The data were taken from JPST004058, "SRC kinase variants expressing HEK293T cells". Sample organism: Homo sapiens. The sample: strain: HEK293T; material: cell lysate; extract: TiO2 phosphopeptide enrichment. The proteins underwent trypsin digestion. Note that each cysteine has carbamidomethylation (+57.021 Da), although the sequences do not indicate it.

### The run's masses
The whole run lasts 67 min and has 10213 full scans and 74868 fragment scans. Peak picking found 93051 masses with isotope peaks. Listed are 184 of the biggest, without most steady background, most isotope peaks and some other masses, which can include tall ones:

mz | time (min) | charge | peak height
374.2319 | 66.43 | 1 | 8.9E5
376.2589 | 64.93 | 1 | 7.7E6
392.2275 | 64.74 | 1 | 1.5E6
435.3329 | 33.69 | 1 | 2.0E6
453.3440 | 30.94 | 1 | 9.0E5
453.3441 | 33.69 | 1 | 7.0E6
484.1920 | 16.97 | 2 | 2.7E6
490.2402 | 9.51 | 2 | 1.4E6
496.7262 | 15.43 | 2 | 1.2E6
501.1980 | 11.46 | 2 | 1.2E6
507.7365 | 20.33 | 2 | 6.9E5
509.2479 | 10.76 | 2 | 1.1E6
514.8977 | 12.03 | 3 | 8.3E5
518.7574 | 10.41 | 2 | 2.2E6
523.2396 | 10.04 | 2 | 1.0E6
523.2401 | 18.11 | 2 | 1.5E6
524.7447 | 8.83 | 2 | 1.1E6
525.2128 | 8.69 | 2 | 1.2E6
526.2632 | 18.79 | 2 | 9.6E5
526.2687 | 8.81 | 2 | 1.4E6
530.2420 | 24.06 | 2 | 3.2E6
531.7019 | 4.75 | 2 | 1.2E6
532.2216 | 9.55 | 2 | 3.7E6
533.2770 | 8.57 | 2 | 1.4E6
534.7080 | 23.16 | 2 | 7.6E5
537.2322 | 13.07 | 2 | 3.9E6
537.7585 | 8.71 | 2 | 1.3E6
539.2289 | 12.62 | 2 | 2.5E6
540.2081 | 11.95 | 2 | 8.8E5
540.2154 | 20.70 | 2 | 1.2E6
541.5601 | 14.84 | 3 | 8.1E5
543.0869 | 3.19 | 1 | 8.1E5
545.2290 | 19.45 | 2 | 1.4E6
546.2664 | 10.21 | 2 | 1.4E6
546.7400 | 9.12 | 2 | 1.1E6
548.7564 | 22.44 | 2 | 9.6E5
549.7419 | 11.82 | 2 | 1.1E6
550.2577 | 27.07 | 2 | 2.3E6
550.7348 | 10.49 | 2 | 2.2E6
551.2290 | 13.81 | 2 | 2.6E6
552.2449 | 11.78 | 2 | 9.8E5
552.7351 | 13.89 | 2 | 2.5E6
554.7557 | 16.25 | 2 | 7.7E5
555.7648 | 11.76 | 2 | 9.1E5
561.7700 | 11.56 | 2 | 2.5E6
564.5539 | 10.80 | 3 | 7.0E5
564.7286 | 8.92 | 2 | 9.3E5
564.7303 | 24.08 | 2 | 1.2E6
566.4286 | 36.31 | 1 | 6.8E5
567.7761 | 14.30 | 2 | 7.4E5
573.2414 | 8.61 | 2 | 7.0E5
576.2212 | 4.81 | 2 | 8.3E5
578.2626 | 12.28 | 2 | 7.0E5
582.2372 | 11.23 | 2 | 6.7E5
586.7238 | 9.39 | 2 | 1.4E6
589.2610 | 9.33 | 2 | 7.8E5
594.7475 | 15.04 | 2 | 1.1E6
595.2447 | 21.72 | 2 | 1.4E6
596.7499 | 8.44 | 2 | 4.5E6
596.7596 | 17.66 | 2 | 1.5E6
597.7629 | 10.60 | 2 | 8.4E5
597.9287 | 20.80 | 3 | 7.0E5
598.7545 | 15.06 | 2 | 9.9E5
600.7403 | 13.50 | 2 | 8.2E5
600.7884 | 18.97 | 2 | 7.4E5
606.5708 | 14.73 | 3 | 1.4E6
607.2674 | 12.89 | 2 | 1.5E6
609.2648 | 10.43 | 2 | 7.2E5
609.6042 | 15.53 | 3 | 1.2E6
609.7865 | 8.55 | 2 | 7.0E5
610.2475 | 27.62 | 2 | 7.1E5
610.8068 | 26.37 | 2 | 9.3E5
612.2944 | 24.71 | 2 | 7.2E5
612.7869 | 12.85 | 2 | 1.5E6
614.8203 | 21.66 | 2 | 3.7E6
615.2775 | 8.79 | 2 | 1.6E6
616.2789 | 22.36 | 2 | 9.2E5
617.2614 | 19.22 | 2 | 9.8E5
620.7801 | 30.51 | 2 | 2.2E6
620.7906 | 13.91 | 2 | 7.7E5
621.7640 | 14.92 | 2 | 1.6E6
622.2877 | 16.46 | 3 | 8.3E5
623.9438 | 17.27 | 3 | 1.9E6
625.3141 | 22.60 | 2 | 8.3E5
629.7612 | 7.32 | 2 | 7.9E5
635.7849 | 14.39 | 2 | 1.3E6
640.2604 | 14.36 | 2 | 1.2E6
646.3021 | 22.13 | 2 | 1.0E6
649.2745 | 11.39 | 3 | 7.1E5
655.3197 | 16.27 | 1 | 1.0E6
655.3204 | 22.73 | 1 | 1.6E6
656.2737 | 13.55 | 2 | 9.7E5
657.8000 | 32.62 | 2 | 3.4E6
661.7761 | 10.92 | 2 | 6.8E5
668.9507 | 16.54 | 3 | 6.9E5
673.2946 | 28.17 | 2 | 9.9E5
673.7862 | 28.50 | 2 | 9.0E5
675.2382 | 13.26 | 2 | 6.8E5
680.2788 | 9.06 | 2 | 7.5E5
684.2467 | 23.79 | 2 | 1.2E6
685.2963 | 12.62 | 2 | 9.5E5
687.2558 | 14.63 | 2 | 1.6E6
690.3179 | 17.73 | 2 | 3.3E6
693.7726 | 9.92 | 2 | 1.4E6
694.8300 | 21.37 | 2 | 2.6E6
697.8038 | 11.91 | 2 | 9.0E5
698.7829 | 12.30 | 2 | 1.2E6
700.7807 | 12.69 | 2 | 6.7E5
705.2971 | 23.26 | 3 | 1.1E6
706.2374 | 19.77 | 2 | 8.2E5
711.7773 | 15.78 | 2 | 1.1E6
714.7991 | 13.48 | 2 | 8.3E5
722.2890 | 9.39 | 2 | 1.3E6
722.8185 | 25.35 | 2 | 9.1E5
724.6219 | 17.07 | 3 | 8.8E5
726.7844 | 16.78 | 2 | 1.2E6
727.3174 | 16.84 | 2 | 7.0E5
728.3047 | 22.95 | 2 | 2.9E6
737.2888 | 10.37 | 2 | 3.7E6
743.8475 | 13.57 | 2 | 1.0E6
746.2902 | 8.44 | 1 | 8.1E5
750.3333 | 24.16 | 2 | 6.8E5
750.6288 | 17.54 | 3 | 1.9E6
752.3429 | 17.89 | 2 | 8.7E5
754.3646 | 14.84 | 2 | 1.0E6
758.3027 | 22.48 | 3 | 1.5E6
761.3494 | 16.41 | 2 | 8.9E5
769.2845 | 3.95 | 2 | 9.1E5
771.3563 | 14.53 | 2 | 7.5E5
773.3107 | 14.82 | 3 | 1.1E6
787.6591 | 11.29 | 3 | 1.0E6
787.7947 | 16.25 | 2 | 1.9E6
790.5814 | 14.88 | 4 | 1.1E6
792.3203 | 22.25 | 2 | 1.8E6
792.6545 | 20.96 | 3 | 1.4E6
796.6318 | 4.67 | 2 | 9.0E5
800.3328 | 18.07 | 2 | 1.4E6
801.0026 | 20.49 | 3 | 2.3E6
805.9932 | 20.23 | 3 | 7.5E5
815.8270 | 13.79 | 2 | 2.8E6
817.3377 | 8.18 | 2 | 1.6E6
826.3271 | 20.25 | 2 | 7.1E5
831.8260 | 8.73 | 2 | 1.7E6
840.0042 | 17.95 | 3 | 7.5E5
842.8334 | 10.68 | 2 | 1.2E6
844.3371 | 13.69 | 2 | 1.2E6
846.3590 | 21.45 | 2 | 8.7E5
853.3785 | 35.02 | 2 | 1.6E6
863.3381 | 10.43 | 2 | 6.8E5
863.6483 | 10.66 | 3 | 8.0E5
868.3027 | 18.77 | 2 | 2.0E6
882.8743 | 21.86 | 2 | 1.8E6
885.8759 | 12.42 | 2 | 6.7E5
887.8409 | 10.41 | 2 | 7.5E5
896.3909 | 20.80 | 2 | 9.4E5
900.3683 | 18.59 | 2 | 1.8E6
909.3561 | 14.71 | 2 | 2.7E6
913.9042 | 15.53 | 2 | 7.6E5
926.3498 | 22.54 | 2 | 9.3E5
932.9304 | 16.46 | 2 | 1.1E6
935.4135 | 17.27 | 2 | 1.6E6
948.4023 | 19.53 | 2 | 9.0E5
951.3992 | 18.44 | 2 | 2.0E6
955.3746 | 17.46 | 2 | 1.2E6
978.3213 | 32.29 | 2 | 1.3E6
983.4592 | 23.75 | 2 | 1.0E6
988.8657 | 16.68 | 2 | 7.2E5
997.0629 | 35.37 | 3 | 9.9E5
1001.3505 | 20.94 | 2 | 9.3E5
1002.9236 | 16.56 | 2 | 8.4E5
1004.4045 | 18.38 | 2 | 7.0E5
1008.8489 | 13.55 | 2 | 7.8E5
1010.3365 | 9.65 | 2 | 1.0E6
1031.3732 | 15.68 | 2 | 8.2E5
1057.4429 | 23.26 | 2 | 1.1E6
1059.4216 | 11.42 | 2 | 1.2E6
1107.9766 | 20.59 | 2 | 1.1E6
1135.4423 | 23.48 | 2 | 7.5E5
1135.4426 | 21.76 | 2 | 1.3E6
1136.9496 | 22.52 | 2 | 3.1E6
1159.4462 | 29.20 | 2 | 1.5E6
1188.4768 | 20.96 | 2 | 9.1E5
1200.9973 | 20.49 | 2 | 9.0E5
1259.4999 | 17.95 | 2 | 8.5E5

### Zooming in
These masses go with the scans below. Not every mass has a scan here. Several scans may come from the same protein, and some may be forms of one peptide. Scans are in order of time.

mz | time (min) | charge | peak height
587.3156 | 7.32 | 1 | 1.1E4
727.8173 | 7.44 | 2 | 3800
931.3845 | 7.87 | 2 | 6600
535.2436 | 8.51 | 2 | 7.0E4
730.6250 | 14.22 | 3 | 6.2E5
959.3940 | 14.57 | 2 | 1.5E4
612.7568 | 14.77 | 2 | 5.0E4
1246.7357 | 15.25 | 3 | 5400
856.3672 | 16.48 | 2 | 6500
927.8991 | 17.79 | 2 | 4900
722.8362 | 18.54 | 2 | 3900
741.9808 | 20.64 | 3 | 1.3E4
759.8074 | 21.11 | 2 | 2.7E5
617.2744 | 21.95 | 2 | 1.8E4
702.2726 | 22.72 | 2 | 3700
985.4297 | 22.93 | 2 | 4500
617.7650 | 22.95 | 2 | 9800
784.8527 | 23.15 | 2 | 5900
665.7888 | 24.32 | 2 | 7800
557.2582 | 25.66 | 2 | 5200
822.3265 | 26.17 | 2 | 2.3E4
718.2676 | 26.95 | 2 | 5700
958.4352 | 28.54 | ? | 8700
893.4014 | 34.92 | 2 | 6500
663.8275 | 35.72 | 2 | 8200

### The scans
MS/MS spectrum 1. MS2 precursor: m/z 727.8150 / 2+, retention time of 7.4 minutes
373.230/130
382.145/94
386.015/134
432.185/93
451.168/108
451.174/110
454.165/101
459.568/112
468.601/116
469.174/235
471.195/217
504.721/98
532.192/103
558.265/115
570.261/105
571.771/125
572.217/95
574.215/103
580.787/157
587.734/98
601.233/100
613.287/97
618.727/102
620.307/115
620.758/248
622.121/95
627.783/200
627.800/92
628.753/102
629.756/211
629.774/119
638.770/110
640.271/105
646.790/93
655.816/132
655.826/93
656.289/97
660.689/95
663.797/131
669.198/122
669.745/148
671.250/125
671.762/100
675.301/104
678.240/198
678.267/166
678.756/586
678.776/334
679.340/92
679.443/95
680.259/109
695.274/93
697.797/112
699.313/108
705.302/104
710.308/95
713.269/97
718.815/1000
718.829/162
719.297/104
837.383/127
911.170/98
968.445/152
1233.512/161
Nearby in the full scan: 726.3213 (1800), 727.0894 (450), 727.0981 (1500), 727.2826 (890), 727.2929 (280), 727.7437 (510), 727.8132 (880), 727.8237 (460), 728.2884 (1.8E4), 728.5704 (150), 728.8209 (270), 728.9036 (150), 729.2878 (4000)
Marked peaks:
ion	m/z
y10	968.445
y13++ +GGG	570.261
y17++	699.313
b10	601.233
y8-NH3	837.383
y11-NH3++	504.721
y16-H2O++	646.790
b8-H2O	469.174
b16-H2O	1233.512
parent-H2O++	718.815
parent-NH3++	719.297
Proposed sequence: GSGGGGGGGGQGSTNYGK (60%) / something else (40%)

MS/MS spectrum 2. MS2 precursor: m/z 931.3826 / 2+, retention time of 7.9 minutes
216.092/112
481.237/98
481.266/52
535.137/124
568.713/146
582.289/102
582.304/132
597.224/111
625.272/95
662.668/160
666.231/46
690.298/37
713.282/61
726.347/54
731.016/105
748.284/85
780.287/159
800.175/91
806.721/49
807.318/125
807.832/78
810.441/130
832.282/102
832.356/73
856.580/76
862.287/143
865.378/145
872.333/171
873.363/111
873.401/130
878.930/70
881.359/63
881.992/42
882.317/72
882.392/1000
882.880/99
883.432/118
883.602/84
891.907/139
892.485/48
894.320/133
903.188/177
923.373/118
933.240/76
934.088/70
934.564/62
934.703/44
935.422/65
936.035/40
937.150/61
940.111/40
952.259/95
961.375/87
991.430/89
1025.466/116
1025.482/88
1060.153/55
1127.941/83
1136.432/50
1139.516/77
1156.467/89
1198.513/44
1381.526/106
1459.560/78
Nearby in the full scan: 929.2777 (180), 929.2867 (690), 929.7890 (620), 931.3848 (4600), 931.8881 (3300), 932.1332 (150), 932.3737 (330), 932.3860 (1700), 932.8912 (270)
Marked peaks:
ion	m/z
y4	481.237
y5 +T	582.289
y7 +GS	726.347
y11	1025.466
y13 +GG	1139.516
b7	666.231
b9 +GG	780.287
b11 +GG	894.320
b14 +GGQ	1136.432
b14++	568.713
b15++ +G	597.224
b17 +ST	1381.526
b18++ +N	748.284
y17-H2O	1459.560
y17-H3PO4++	690.298
b8-H3PO4	625.272
parent-H3PO4++	882.392
Proposed sequence: GNRGS[Phospho]GGGGGGGGQGSTNYGK (99%)

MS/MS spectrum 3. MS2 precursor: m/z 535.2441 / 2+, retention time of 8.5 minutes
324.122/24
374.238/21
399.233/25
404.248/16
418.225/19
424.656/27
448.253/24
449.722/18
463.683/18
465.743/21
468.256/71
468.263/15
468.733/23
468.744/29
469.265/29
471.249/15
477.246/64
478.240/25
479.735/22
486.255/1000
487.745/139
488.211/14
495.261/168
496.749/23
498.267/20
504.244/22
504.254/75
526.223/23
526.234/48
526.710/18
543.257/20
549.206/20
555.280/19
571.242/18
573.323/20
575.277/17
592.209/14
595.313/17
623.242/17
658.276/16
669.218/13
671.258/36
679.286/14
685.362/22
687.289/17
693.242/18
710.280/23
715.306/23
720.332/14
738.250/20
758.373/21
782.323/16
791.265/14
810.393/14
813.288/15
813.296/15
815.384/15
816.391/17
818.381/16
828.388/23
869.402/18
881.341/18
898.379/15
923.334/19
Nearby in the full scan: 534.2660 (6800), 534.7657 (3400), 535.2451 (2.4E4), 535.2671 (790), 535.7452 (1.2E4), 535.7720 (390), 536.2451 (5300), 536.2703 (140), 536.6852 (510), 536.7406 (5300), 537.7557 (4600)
Marked peaks:
ion	m/z
y6	504.254
y7 +S[Phospho]	671.258
b3 +RLE	399.233
b6 +S[Phospho]SG	710.280
b4-H3PO4	468.256
b4-NH3	549.206
b5-H3PO4	555.280
parent-H3PO4++	486.255
parent-H2O++	526.234
Proposed sequence: RLES[Phospho]SGAGGR (90%)

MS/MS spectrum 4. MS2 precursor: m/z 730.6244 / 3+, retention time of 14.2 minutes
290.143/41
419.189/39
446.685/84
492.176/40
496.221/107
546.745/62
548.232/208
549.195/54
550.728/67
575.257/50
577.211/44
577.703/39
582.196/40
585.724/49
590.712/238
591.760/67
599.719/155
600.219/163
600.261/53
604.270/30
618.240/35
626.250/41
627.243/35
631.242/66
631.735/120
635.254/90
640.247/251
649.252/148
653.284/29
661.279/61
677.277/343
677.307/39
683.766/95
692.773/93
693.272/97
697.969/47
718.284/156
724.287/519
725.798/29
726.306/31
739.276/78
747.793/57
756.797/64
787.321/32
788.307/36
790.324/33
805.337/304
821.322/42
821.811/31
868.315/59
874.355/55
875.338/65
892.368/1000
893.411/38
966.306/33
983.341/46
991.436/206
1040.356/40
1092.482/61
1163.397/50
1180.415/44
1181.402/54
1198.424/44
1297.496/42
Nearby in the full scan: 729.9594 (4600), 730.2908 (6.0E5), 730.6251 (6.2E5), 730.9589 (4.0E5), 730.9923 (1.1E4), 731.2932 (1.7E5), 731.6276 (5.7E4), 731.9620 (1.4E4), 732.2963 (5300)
Marked peaks: nothing assigned
Proposed sequence: unidentified

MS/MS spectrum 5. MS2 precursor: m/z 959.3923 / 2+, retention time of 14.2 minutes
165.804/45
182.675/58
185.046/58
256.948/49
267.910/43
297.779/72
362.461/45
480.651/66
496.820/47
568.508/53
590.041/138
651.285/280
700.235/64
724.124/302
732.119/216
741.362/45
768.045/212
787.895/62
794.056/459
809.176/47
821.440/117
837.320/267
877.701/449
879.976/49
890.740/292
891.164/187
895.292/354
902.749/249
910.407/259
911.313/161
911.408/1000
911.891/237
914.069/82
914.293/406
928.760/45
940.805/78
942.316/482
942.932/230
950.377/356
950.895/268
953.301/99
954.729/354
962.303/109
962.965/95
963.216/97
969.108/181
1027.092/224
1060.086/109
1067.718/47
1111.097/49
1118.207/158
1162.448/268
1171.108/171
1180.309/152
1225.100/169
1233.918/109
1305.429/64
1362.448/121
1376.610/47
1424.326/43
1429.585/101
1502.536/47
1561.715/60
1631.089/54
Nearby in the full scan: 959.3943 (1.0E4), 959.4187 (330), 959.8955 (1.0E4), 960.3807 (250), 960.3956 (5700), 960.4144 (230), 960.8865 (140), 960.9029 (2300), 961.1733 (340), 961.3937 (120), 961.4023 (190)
Marked peaks: nothing assigned
Proposed sequence: unassigned

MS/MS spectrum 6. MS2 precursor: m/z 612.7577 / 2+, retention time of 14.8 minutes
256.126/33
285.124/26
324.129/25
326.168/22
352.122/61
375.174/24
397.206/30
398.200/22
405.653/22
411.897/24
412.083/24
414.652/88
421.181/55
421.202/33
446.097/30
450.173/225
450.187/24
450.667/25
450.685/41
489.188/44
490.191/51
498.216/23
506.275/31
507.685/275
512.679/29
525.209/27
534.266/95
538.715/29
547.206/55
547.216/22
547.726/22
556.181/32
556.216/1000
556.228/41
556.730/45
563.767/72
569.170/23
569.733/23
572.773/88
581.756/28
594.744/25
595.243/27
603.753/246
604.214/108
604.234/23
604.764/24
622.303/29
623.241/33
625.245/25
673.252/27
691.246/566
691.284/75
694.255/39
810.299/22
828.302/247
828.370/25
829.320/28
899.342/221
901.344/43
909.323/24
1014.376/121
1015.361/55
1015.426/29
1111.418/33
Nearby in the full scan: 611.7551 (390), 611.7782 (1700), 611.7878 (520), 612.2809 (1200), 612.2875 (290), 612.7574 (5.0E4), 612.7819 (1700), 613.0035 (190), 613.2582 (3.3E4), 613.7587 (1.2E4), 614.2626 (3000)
Marked peaks:
ion	m/z
y3 +Y[Phospho]AR	489.188
y4 +D	604.214
y5 +S	691.246
y6 +H	828.302
y6++	414.652
y7 +A	899.342
y7++	450.173
y8 +D	1014.376
y8++	507.685
y9 +P	1111.418
y9++	556.216
b3 +LPD	326.168
b4 +A	397.206
b5 +H	534.266
b8++ +SDY[Phospho]	490.191
y6-H2O	810.299
y6-H2O++	405.653
y9-H2O++	547.206
a5	506.275
parent-H3PO4++	563.767
parent-H2O++	603.753
parent-NH3++	604.234
internal DAH	324.129
internal PDAH	421.181
internal SDY[Phospho]	446.097
internal PDAHSD	623.241
Proposed sequence: LPDAHSDY[Phospho]AR (99%)

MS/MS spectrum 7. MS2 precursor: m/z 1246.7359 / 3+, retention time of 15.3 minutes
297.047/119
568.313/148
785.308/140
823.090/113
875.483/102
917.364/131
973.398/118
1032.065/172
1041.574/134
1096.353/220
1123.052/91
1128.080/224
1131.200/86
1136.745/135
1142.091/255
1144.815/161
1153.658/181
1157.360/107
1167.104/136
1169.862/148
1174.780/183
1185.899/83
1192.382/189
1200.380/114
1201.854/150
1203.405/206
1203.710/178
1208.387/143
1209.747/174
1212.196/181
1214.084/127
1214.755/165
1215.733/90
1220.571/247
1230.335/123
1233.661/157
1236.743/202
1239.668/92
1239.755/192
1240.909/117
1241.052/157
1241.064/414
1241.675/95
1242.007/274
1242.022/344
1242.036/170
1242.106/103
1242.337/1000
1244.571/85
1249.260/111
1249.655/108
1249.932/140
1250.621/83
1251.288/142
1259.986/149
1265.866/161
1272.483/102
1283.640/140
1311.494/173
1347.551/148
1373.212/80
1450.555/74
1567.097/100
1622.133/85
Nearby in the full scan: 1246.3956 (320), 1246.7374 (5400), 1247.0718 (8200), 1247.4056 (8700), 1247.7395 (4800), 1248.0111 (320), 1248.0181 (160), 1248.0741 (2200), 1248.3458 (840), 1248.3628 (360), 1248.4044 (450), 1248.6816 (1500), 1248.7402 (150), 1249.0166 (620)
Marked peaks: nothing assigned
Proposed sequence: no confident match

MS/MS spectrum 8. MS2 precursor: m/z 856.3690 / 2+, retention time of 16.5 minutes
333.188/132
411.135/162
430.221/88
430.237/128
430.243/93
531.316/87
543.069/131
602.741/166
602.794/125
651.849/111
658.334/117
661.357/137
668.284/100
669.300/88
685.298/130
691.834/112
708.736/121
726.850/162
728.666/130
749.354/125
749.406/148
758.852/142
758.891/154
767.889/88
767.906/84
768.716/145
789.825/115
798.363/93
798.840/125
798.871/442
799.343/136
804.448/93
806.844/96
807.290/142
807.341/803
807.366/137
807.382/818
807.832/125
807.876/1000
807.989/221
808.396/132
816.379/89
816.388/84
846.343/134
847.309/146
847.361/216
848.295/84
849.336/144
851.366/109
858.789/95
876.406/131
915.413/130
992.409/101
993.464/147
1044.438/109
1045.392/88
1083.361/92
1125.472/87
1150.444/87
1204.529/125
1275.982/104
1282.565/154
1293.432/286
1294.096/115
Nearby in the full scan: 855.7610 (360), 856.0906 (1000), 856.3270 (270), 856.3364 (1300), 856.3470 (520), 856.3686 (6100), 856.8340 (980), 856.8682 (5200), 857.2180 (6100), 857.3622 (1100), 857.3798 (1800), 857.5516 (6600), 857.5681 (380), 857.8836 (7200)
Marked peaks:
ion	m/z
y3 +ASR	333.188
y4 +P	430.243
y6 +GT[Phospho]	668.284
b9	915.413
b10 +E	1044.438
y13-H3PO4++	651.849
y13-H2O++	691.834
parent-H3PO4++	807.382
parent-H2O++	847.361
Proposed sequence: GSS[Phospho]PGPRPVEGT[Phospho]PASR (60%) / GS[Phospho]SPGPRPVEGT[Phospho]PASR (20%) / something else (20%)

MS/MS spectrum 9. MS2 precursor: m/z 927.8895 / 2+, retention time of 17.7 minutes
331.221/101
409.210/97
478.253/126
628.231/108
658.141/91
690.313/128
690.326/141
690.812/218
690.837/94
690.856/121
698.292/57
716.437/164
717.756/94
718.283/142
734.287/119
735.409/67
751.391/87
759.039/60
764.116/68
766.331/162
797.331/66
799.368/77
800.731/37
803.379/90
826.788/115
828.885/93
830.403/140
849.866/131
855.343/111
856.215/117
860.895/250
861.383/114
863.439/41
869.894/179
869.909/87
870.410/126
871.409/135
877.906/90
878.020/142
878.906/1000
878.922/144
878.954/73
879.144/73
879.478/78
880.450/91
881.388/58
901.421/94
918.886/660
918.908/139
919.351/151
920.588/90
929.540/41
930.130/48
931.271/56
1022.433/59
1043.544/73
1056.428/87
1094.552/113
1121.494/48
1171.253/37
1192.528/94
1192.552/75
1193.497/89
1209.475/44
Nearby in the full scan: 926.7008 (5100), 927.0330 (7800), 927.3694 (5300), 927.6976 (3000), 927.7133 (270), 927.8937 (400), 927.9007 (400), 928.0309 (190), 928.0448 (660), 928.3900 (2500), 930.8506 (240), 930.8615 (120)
Marked peaks:
ion	m/z
y9	1022.433
y10 +V	1121.494
y11 +A	1192.528
y13++ +ST	690.812
b7	734.287
y11-H3PO4	1094.552
parent-H3PO4++	878.906
parent-H2O++	918.886
Proposed sequence: EESESTAVGQAHS[Phospho]DISK (65%) / EESESTAVGQAHSDIS[Phospho]K (25%)

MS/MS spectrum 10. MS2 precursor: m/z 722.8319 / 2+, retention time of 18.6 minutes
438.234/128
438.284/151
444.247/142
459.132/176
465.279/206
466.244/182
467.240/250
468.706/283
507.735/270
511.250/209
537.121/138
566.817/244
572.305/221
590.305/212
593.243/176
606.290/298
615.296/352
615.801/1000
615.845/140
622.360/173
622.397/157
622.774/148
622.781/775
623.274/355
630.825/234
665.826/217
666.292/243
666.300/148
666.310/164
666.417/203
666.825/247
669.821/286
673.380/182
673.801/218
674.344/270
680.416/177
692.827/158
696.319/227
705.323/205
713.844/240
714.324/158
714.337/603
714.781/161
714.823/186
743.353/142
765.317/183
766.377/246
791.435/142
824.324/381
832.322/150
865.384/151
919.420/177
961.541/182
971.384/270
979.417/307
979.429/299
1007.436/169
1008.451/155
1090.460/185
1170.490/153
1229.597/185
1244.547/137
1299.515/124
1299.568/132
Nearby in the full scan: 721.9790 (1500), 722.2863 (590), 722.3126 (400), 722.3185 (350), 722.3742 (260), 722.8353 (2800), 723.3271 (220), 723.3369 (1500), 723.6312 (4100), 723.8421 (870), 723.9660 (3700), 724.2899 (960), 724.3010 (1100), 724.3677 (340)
Marked peaks:
ion	m/z
y3 +YQK	438.234
y5 +IA	622.360
y6 +Y[Phospho]	865.384
y7 +N	979.429
y9 +HQ	1244.547
y9++	622.774
y10++ +S	666.292
b4	466.244
b7++ +NY[Phospho]I	468.706
b8 +A	1007.436
b9 +Y	1170.490
y8-NH3	1090.460
parent-NH3++	714.324
parent-NH3++ iso1	714.823
Proposed sequence: ISHQNY[Phospho]IAYQK (90%)

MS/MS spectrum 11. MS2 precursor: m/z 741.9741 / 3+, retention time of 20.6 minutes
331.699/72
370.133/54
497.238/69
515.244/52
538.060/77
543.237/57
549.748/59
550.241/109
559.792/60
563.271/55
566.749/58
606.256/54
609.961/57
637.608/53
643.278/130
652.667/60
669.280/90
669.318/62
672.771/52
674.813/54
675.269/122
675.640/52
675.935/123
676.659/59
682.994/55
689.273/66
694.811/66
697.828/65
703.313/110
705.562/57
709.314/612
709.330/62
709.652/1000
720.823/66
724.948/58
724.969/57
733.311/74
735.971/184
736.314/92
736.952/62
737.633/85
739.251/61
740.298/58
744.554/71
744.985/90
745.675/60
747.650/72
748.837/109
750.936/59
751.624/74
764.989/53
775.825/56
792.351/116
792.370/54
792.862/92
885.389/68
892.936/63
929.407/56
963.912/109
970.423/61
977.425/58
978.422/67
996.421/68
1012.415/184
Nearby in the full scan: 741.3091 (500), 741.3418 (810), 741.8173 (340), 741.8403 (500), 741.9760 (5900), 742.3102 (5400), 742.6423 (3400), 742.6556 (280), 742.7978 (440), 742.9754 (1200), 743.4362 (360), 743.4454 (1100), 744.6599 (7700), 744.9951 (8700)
Marked peaks:
ion	m/z
y10++	559.792
y11++ +S[Phospho]	643.278
y14++ +GPG	748.837
y15++ +S	792.351
y17++ +GE	885.389
y19++ +SS[Phospho]	1012.415
y19+++	675.269
b6-H3PO4	543.237
parent-H3PO4+++	709.314
parent-H2O+++	735.971
parent-H3PO4+++ iso1	709.652
Proposed sequence: SLSS[Phospho]GESGPGS[Phospho]PTHSHSLSPR (30%) / SLS[Phospho]SGESGPGS[Phospho]PTHSHSLSPR (20%) / S[Phospho]LSSGESGPGS[Phospho]PTHSHSLSPR (15%) / something else (35%)

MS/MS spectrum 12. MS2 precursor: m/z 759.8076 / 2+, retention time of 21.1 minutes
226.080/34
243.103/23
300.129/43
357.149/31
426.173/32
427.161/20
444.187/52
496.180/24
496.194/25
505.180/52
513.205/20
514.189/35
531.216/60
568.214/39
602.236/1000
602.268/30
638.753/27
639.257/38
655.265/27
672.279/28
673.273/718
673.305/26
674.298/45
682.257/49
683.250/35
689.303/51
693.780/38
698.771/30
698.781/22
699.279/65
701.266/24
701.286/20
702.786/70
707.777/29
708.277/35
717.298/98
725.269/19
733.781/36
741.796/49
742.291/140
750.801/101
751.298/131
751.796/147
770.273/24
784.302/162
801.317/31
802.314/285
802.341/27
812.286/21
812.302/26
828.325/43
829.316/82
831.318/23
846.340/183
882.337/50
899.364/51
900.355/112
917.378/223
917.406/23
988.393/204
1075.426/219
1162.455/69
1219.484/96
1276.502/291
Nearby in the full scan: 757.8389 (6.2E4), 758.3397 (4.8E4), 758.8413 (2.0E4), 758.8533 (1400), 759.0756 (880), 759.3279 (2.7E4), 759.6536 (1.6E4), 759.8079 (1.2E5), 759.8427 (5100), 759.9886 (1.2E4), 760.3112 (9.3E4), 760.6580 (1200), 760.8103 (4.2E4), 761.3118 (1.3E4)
Marked peaks:
ion	m/z
y3 +Y[Phospho]SR	505.180
y4 +P	602.236
y5 +A	673.273
y6 +E	802.314
y7 +W	988.393
y8 +S	1075.426
y9 +S	1162.455
y10 +G	1219.484
y11 +G	1276.502
y11++	638.753
y12++ +Q	702.786
b3 +NQG	300.129
b4 +G	357.149
b5 +S	444.187
b6 +S	531.216
b7 +W	717.298
b8 +E	846.340
b9 +A	917.378
y5-H2O	655.265
y6-H2O	784.302
y12-H2O++	693.780
b2-NH3	226.080
b5-H2O	426.173
b5-NH3	427.161
b6-H2O	513.205
b6-NH3	514.189
b7-H2O	699.279
b8-H2O	828.325
b8-NH3	829.316
b9-H2O	899.364
b9-NH3	900.355
a7	689.303
parent-H2O++	750.801
parent-NH3++	751.298
y11++ iso1	639.257
parent-NH3++ iso1	751.796
Proposed sequence: NQGGSSWEAPY[Phospho]SR (99%)

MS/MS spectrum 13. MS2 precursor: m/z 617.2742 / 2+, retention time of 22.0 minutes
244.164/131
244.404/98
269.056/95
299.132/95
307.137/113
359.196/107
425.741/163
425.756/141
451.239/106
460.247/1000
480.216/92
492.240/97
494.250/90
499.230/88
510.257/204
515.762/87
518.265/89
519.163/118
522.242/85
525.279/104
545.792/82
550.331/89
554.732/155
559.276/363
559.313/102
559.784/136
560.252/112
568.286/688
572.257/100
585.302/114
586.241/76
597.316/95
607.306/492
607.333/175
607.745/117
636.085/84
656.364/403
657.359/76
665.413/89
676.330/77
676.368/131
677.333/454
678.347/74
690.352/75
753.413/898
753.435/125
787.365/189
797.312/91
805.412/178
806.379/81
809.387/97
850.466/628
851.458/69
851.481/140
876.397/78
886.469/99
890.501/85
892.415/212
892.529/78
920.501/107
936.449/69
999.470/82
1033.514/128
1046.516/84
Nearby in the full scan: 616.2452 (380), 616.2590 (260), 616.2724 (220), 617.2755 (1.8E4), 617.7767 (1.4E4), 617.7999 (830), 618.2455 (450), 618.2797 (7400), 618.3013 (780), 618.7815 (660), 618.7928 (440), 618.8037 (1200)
Marked peaks:
ion	m/z
y2 +PK	244.164
y3 +D	359.196
y5 +LS	559.313
y6 +P	656.364
y7 +P	753.413
y8 +P	850.466
y8++	425.741
y9-H2O	999.470
y9-H3PO4++	460.247
b5-H3PO4	480.216
b7-H3PO4	690.352
b9-H3PO4	892.415
parent-H3PO4++	568.286
internal PPLSD	510.257
Proposed sequence: SES[Phospho]PPPLSDPK (90%) / S[Phospho]ESPPPLSDPK (10%)

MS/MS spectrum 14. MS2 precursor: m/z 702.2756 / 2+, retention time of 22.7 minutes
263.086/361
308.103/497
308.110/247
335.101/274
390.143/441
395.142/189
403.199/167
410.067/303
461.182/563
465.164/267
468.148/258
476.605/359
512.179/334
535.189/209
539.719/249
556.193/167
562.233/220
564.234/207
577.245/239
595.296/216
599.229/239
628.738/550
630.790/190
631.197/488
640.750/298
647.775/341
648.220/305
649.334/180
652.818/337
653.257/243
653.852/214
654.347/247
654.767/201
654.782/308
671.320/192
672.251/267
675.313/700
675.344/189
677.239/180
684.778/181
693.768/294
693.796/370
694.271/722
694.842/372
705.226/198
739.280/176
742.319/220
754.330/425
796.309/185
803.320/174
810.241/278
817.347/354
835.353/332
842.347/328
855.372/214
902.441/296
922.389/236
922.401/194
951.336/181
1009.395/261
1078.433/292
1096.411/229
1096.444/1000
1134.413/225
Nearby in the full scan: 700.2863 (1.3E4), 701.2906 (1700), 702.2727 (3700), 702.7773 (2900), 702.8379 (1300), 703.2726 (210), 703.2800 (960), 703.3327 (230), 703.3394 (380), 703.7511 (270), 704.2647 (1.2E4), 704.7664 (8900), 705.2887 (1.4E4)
Marked peaks:
ion	m/z
y2 +Y[Phospho]K	390.143
y3 +A	461.182
y4 +T	562.233
y5 +I	675.313
y6 +C	835.353
y7 +S	922.389
y8 +S	1009.395
y9 +S	1096.444
y10++ +C	628.738
b2 +FC	308.103
b3 +S	395.142
y6-H2O	817.347
y9-H2O	1078.433
y9-H2O++	539.719
parent-NH3++	693.768
internal CSS	335.101
Proposed sequence: FCSSSCITAY[Phospho]K (99%)

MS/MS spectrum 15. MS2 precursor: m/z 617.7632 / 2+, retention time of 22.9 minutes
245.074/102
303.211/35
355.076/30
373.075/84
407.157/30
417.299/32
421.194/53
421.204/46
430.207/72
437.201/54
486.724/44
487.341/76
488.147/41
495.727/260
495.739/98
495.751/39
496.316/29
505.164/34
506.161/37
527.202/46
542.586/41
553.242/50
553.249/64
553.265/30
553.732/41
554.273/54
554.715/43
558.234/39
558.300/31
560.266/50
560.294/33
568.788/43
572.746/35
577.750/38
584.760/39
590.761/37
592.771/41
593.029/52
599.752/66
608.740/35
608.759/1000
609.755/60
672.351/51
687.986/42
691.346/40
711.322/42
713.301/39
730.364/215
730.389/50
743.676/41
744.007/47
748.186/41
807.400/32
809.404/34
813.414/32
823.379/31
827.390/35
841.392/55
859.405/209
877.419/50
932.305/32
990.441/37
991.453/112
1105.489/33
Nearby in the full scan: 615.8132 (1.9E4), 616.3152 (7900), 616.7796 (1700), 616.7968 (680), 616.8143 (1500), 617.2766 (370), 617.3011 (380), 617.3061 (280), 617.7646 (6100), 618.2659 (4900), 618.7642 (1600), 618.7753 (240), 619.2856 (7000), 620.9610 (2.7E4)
Marked peaks:
ion	m/z
y2 +RK	303.211
y4 +AL	487.341
y5 +Y[Phospho]	730.364
y6 +E	859.405
y6++	430.207
y7 +M	990.441
y7++	495.727
y8 +D	1105.489
y8++	553.242
b2 +ED	245.074
b4 +ME	505.164
b5 +Y[Phospho]	748.186
b7 +AL	932.305
y6-H2O	841.392
y6-H2O++	421.204
y7-H2O++	486.724
parent-H2O++	608.759
Proposed sequence: EDMEY[Phospho]ALRK (99%)

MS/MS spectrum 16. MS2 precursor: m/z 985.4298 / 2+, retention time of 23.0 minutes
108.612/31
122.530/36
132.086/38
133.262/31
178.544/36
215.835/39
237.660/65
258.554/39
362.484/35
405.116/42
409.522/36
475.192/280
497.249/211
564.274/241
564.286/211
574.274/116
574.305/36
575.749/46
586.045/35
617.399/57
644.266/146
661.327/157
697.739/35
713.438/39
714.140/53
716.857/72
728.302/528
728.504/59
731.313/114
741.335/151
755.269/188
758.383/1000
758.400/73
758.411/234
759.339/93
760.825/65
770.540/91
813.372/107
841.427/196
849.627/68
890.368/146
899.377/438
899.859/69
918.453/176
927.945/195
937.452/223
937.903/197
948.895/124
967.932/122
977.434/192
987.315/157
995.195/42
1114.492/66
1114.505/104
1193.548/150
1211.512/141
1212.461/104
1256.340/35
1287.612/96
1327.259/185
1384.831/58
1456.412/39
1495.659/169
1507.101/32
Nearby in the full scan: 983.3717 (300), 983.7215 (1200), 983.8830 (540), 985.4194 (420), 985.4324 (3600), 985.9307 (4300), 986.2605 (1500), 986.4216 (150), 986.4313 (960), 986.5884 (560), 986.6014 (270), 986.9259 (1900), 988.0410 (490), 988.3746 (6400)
Marked peaks:
ion	m/z
y4	564.274
y5 +P	661.327
y6 +P	758.383
y10	1211.512
y13 +VAN	1495.659
b5	475.192
b6 +V	574.274
b8 +AN	759.339
b12	1212.461
y7-H3PO4	841.427
b8-H2O	741.335
b9-NH3	813.372
b12-H3PO4	1114.492
Proposed sequence: MSQGAVANANST[Phospho]PPPYER (25%) / MSQGAVANANS[Phospho]TPPPYER (15%) / something else (60%)

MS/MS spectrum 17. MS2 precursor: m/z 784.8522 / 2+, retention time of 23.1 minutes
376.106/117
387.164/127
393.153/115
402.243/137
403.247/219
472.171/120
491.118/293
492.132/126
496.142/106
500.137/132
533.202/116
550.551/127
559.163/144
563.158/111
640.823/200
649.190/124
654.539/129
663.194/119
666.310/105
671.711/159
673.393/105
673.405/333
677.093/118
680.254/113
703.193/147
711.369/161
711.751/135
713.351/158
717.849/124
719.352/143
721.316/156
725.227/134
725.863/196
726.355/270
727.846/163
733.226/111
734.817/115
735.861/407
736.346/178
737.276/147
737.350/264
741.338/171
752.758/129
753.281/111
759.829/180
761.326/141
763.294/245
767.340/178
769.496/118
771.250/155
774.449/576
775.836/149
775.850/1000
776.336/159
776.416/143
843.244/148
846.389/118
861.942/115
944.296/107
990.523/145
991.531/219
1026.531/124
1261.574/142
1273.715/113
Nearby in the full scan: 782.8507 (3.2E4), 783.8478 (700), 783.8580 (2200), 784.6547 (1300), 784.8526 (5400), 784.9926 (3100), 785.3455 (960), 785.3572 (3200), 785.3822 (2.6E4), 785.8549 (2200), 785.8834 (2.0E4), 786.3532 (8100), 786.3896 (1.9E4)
Marked peaks:
ion	m/z
y3 +VQR	402.243
y6 +TGL	673.405
y7 +T	774.449
y9 +SE	990.523
b4-NH3	491.118
b6-NH3	649.190
parent-H3PO4++	735.861
parent-H2O++	775.850
parent-NH3++	776.336
Proposed sequence: QPS[Phospho]DASETTGLVQR (90%)

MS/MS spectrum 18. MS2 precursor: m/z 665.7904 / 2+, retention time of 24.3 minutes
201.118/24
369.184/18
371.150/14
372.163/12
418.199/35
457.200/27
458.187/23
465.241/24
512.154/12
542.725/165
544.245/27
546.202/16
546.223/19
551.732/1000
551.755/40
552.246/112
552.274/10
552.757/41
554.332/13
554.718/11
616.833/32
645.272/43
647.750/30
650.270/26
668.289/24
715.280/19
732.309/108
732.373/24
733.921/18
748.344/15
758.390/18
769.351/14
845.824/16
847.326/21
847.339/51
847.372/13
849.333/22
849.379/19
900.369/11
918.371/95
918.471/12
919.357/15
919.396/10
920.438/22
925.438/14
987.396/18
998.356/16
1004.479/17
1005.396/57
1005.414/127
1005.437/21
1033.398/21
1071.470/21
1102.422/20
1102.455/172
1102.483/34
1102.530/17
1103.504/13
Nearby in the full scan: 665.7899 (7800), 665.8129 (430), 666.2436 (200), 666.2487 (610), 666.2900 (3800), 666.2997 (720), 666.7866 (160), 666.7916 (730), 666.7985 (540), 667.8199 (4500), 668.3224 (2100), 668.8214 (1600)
Marked peaks:
ion	m/z
y3 +QY[Phospho]R	546.202
y4 +V	645.272
y5 +S	732.309
y6 +D	847.339
y7 +A	918.371
y8 +S	1005.396
y9 +P	1102.455
y9++	551.732
y5-NH3	715.280
y7-H2O	900.369
y8-H2O	987.396
y9-H2O++	542.725
b7-H2O	668.289
internal PSADS	458.187
Proposed sequence: DLPSADSVQY[Phospho]R (99%)

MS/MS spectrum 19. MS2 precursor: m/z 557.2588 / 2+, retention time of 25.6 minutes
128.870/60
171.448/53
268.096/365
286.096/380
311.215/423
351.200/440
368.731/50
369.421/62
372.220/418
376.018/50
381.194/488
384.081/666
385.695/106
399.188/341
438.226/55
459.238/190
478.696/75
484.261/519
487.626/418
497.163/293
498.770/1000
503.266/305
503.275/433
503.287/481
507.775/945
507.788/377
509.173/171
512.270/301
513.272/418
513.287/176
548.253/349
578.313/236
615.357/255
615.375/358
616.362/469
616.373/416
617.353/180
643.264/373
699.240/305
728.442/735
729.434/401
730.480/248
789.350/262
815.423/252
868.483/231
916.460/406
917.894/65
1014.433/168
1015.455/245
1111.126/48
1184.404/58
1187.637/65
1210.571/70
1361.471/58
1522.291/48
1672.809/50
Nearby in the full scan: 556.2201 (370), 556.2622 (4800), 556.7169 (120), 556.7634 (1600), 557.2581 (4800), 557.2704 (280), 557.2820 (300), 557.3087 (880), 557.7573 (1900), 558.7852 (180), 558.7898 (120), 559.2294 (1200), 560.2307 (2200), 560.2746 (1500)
Marked peaks:
ion	m/z
y5	617.353
y8 +TES[Phospho]	1014.433
b4	497.163
y7-H3PO4	815.423
y8-H3PO4	916.460
b4-H3PO4	399.188
b5-H3PO4	512.270
parent-H2O++	548.253
Proposed sequence: VTES[Phospho]IEDIK (60%) / VT[Phospho]ESIEDIK (30%)

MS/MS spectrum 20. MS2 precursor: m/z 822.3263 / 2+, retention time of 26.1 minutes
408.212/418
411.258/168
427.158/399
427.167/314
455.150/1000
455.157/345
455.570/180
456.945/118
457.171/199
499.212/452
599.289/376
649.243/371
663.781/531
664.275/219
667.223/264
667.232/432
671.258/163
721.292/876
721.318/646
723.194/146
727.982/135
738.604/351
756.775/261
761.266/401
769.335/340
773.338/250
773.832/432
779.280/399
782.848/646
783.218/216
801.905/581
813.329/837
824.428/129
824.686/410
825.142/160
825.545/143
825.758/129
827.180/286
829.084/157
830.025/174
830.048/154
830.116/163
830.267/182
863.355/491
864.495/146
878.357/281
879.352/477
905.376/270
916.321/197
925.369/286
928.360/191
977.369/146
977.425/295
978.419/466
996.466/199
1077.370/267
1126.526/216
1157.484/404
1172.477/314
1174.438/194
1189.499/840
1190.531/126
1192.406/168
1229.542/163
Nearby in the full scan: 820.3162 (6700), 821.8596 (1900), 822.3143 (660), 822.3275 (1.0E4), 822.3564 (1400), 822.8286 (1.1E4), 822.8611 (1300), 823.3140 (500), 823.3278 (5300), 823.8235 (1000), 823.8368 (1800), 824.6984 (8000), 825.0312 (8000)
Marked peaks:
ion	m/z
y5	779.280
y6 +V	878.357
y7 +V	977.425
y9 +PD	1189.499
y10++ +H	663.781
y11++ +D	721.292
b4	455.150
b6 +PD	667.232
y5-H2O	761.266
y9-NH3	1172.477
a4	427.158
parent-H3PO4++	773.338
parent-H2O++	813.329
Proposed sequence: SDDHPDVVY[Phospho]ETMR (99%)

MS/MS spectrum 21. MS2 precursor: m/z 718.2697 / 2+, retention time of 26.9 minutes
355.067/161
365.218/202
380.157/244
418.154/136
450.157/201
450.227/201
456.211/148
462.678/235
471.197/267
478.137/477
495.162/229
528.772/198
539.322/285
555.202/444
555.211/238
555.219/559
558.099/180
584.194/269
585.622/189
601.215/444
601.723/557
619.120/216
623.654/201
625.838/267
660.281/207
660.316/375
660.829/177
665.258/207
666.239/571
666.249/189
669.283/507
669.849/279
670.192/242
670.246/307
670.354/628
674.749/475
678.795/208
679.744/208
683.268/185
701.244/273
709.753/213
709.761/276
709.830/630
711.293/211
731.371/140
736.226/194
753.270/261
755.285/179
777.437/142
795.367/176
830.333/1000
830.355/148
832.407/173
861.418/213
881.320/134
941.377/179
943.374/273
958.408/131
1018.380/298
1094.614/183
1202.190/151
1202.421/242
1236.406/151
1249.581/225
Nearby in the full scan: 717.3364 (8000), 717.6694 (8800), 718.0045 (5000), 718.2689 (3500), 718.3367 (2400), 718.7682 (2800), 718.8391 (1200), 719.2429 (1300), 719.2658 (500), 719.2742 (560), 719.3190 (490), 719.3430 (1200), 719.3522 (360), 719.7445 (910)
Marked peaks:
ion	m/z
y2 +Y[Phospho]R	418.154
y3 +H	555.211
y4 +Q	683.268
y5 +F	830.333
y7++ +Y[Phospho]Q	601.215
y8++ +F	674.749
b3 +SFY[Phospho]	478.137
b5 +QF	753.270
b6 +Q	881.320
b7 +H	1018.380
y4-H2O	665.258
y4-NH3	666.239
y6-NH3	941.377
parent-H3PO4++	669.283
parent-NH3++	709.753
Proposed sequence: SFY[Phospho]QFQHY[Phospho]R (99%)

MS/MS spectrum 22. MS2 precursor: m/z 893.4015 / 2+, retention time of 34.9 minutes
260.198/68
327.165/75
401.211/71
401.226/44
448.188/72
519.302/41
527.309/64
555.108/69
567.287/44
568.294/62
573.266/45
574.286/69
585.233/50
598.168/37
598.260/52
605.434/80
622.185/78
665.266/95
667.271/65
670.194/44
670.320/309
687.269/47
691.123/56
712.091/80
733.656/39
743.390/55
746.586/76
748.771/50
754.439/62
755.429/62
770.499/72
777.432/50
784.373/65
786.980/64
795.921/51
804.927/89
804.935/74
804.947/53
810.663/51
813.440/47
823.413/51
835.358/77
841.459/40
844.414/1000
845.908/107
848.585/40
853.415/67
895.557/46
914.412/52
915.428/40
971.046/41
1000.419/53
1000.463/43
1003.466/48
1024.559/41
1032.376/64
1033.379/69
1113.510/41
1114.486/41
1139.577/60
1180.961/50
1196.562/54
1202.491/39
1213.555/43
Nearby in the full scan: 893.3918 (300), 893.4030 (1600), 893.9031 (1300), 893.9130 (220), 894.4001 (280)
Marked peaks:
ion	m/z
y3 +PER	401.211
y5 +PS[Phospho]	665.266
y8 +SLS[Phospho]	1032.376
y10 +GL	1202.491
b9	841.459
b6-NH3	567.287
parent-H3PO4++	844.414
y8 iso1	1033.379
Proposed sequence: ARGEIGGLSLS[Phospho]PS[Phospho]PER (75%) / ARGEIGGLS[Phospho]LSPS[Phospho]PER (10%)

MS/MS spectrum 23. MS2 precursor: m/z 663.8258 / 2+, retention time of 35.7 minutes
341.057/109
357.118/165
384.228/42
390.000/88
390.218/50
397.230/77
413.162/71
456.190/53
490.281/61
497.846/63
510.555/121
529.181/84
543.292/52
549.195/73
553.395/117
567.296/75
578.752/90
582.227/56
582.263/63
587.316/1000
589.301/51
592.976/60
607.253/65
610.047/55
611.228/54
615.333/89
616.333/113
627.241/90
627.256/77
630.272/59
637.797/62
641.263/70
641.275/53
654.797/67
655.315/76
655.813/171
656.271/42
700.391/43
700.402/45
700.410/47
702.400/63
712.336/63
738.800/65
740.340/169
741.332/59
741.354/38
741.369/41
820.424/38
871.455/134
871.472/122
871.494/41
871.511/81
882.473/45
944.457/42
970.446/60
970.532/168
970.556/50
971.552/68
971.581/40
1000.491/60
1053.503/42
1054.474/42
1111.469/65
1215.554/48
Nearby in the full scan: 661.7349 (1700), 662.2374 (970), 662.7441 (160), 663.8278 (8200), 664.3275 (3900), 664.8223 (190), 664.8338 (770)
Marked peaks:
ion	m/z
y5	587.316
y6 +L	700.402
y8 +GN	871.455
y9 +V	970.532
b2 +IY[Phospho]	357.118
b3 +V	456.190
b5 +GN	627.256
b6 +L	740.340
parent-NH3++	655.315
Proposed sequence: IY[Phospho]VGNLPTDVR (90%)

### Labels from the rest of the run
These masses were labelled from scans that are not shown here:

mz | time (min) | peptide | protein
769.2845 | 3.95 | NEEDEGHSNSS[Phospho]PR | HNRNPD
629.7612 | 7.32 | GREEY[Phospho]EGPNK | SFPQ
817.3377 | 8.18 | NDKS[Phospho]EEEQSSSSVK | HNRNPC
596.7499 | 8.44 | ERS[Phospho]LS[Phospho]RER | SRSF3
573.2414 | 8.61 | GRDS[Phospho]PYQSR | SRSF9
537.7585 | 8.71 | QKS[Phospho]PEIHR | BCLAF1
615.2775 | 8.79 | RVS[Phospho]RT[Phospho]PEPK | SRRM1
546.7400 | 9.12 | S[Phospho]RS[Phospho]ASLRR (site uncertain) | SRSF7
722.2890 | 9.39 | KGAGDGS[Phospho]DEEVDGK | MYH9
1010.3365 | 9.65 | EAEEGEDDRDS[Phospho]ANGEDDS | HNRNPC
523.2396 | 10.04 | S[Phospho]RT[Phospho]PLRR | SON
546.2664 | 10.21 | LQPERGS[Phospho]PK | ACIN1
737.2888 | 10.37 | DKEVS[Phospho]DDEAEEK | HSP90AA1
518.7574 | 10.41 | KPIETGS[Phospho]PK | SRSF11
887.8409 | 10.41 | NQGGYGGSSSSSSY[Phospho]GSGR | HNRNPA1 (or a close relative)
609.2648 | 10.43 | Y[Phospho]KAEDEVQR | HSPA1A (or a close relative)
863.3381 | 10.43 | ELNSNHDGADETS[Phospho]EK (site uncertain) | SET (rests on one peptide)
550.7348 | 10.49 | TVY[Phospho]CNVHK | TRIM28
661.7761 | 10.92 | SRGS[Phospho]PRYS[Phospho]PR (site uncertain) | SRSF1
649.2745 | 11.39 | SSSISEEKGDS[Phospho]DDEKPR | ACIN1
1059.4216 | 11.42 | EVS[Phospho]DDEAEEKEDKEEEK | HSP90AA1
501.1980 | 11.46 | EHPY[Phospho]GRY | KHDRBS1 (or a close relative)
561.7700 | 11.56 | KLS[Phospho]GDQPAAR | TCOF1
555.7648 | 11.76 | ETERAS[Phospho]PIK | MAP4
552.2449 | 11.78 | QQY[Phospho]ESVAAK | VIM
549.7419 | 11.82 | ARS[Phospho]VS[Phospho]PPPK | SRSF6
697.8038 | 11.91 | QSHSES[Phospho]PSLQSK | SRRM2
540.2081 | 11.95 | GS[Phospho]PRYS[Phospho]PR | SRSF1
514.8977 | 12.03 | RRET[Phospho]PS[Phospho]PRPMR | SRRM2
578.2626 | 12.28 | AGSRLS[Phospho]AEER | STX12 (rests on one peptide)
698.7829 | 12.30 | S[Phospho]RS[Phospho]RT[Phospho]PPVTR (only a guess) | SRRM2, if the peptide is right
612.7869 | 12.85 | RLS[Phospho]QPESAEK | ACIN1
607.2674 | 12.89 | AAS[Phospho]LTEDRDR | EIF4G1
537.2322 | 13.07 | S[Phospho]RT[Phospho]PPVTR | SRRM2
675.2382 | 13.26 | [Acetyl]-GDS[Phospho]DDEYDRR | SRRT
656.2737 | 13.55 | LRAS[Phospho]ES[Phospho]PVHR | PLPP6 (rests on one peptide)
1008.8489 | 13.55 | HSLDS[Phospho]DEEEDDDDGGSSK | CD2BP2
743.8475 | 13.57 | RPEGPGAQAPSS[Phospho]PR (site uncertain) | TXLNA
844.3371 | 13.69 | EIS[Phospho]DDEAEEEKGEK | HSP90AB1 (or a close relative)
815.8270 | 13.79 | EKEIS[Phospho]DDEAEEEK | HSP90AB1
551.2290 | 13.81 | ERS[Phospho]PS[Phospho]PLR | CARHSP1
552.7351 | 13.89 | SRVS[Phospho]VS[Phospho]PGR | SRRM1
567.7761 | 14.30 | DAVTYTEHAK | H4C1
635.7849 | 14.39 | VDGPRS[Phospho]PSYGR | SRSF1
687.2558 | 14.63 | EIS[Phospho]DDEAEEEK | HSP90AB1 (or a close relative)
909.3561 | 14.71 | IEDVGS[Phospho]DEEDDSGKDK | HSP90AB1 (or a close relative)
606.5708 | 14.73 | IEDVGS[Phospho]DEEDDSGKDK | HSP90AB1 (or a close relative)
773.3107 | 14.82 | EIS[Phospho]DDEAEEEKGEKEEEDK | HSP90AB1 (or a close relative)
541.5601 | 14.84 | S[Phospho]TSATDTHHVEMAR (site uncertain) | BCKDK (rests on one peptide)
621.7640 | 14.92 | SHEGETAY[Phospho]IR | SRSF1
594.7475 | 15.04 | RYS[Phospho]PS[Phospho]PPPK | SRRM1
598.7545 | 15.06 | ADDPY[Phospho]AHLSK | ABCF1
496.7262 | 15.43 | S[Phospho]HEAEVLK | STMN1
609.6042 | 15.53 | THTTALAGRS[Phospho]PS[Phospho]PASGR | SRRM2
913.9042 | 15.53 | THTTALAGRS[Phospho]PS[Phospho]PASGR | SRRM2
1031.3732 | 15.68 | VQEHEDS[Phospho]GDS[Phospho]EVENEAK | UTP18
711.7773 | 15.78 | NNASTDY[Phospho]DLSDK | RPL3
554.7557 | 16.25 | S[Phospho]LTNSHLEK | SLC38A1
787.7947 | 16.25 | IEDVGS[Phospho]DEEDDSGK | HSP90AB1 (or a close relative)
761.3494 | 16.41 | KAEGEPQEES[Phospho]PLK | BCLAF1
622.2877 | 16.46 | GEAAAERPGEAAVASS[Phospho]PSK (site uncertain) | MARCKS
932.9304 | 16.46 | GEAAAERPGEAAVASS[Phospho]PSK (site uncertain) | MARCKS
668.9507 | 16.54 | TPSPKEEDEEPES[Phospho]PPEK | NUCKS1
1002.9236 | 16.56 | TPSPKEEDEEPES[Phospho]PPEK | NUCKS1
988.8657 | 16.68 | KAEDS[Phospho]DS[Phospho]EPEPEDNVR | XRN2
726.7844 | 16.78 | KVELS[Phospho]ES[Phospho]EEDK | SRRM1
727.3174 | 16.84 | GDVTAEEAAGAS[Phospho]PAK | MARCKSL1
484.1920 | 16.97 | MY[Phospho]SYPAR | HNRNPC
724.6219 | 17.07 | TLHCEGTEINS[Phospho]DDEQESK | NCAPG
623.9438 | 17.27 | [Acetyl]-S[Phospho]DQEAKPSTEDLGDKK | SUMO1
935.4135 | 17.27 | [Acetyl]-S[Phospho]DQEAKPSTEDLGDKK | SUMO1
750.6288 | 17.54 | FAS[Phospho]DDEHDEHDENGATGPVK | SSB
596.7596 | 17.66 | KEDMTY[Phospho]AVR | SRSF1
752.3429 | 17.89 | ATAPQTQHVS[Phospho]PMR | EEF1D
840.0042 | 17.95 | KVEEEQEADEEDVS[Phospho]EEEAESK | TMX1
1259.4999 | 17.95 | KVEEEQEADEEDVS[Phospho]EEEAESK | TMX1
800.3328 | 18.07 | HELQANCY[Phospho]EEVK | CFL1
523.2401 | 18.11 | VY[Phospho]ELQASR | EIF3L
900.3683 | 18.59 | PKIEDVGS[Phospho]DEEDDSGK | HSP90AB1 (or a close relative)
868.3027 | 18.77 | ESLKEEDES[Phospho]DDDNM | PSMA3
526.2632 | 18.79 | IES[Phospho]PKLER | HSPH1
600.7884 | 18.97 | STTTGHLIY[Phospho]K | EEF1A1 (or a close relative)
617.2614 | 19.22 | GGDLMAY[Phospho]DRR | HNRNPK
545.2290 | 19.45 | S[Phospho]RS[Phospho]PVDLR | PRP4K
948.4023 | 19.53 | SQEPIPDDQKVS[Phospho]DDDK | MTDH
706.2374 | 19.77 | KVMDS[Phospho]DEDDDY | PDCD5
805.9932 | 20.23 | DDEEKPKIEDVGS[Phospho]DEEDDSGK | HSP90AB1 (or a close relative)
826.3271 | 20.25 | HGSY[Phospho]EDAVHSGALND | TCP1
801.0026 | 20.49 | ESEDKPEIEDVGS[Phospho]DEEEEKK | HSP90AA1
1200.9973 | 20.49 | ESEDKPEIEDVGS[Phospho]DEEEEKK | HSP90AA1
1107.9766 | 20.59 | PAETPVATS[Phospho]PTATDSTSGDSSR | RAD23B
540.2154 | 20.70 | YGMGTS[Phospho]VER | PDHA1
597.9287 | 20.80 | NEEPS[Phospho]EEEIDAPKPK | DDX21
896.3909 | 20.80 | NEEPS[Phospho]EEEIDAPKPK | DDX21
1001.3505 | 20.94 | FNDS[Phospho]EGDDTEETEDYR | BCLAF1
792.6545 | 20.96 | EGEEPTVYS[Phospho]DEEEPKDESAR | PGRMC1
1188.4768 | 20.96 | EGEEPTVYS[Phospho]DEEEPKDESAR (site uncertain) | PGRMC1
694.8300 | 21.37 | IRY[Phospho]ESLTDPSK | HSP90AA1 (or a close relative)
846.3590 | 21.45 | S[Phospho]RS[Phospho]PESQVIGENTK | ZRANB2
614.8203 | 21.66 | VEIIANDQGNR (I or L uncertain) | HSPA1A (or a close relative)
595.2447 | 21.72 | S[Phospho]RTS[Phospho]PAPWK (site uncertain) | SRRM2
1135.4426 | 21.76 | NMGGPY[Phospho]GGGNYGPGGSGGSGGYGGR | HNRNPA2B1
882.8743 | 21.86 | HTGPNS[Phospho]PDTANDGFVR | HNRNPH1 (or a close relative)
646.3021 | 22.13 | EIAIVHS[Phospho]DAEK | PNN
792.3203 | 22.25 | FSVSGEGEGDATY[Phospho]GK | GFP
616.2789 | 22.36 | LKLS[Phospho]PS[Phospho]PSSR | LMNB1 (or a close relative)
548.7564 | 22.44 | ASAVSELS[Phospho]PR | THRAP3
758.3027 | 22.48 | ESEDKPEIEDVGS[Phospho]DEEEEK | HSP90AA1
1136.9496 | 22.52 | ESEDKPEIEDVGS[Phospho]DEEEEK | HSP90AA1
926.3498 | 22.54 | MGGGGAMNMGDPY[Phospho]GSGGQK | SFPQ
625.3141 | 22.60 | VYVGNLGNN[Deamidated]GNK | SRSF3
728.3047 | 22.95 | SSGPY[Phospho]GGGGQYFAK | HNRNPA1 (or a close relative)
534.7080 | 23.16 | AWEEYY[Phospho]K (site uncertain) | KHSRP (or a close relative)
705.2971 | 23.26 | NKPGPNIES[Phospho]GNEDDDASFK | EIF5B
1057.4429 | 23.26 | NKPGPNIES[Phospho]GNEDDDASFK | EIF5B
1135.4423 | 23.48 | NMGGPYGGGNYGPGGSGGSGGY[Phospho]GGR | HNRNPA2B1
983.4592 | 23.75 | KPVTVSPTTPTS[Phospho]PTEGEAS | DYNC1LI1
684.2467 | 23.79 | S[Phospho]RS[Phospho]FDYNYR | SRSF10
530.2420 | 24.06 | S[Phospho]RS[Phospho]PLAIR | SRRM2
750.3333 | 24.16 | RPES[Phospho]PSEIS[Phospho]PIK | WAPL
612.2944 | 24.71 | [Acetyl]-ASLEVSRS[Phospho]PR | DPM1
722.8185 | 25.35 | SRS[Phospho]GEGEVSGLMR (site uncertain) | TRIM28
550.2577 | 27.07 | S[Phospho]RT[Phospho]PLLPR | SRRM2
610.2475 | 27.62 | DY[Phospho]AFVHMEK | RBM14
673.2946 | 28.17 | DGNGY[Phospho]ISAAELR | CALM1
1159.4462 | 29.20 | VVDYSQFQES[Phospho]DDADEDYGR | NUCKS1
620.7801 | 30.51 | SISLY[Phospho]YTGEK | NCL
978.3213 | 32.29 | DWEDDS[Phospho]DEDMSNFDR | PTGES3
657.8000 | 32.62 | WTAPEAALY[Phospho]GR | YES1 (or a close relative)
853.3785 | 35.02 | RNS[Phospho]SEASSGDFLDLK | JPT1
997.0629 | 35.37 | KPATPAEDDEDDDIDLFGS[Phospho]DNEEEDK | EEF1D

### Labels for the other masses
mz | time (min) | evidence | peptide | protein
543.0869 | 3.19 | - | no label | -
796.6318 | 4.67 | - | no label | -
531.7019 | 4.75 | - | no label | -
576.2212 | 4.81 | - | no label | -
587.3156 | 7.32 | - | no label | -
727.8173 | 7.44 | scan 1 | GSGGGGGGGGQGSTNYGK (uncertain) | HNRNPAB, if the peptide is right
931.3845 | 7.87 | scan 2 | GNRGS[Phospho]GGGGGGGGQGSTNYGK | HNRNPAB
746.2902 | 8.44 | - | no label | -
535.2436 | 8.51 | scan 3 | RLES[Phospho]SGAGGR | MLF2
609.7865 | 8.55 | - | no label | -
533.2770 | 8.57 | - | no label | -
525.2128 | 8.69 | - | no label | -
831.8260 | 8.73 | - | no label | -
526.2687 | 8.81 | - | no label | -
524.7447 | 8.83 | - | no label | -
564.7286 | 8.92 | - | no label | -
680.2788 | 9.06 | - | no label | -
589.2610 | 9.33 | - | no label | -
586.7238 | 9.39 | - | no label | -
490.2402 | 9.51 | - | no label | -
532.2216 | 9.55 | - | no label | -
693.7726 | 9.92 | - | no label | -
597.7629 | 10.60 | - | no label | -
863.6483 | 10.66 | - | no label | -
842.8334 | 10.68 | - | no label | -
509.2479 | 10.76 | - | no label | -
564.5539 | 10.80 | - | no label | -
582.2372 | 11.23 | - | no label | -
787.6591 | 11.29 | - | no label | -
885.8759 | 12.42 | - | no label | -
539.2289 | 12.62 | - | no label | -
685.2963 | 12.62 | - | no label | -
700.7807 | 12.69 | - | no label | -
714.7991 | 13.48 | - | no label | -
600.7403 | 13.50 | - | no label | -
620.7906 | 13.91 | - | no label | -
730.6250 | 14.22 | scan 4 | no label | -
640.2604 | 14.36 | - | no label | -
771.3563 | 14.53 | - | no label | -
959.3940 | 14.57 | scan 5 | no label | -
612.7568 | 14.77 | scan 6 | LPDAHSDY[Phospho]AR | RBM14
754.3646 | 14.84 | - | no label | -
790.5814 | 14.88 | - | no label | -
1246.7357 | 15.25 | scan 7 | no label | -
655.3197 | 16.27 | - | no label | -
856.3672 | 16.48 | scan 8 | GSS[Phospho]PGPRPVEGT[Phospho]PASR (site uncertain) | CHAF1B
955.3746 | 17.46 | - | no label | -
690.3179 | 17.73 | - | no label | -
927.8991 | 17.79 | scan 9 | EESESTAVGQAHS[Phospho]DISK (site uncertain) | AKAP12
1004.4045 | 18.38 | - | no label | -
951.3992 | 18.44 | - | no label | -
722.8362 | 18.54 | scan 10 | ISHQNY[Phospho]IAYQK | USP48
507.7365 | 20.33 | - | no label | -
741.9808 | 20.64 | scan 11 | SLSS[Phospho]GESGPGS[Phospho]PTHSHSLSPR (only a guess) | MAST2, if the peptide is right
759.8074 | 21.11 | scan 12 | NQGGSSWEAPY[Phospho]SR | ZNF326
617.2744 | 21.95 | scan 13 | SES[Phospho]PPPLSDPK (site uncertain) | BRD3
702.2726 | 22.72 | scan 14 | FCSSSCITAY[Phospho]K | ZMYM4
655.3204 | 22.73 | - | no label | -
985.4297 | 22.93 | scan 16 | MSQGAVANANST[Phospho]PPPYER (only a guess) | RBM14, if the peptide is right
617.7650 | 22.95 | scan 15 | EDMEY[Phospho]ALRK | SRSF9
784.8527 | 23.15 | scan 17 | QPS[Phospho]DASETTGLVQR | ARHGEF11
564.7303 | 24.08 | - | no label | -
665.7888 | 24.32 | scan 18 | DLPSADSVQY[Phospho]R | NUP205
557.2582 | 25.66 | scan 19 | VTES[Phospho]IEDIK (site uncertain) | ZMYM4
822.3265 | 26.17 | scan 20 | SDDHPDVVY[Phospho]ETMR | APPL1
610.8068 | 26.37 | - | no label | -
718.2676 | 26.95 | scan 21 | SFY[Phospho]QFQHY[Phospho]R | MTREX
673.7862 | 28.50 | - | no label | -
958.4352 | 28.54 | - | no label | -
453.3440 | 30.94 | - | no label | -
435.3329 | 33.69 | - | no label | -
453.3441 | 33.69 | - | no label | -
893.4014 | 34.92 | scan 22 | ARGEIGGLSLS[Phospho]PS[Phospho]PER (site uncertain) | SCARF2
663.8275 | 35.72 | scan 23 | IY[Phospho]VGNLPTDVR | SRSF9
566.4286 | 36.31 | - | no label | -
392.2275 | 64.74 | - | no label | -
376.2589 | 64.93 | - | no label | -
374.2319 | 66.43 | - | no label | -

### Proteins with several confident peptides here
- Scans 14 and 19: 2 peptides of Zinc finger MYM-type protein 4 (ZMYM4, Q5VZL5). These scans cover residues 512-522 and 1027-1035 of its 1548 residues.
- Scans 15 and 23: 2 peptides of Serine/arginine-rich splicing factor 9 (SRSF9, Q13242). These scans cover residues 16-26 and 156-164 of its 221 residues.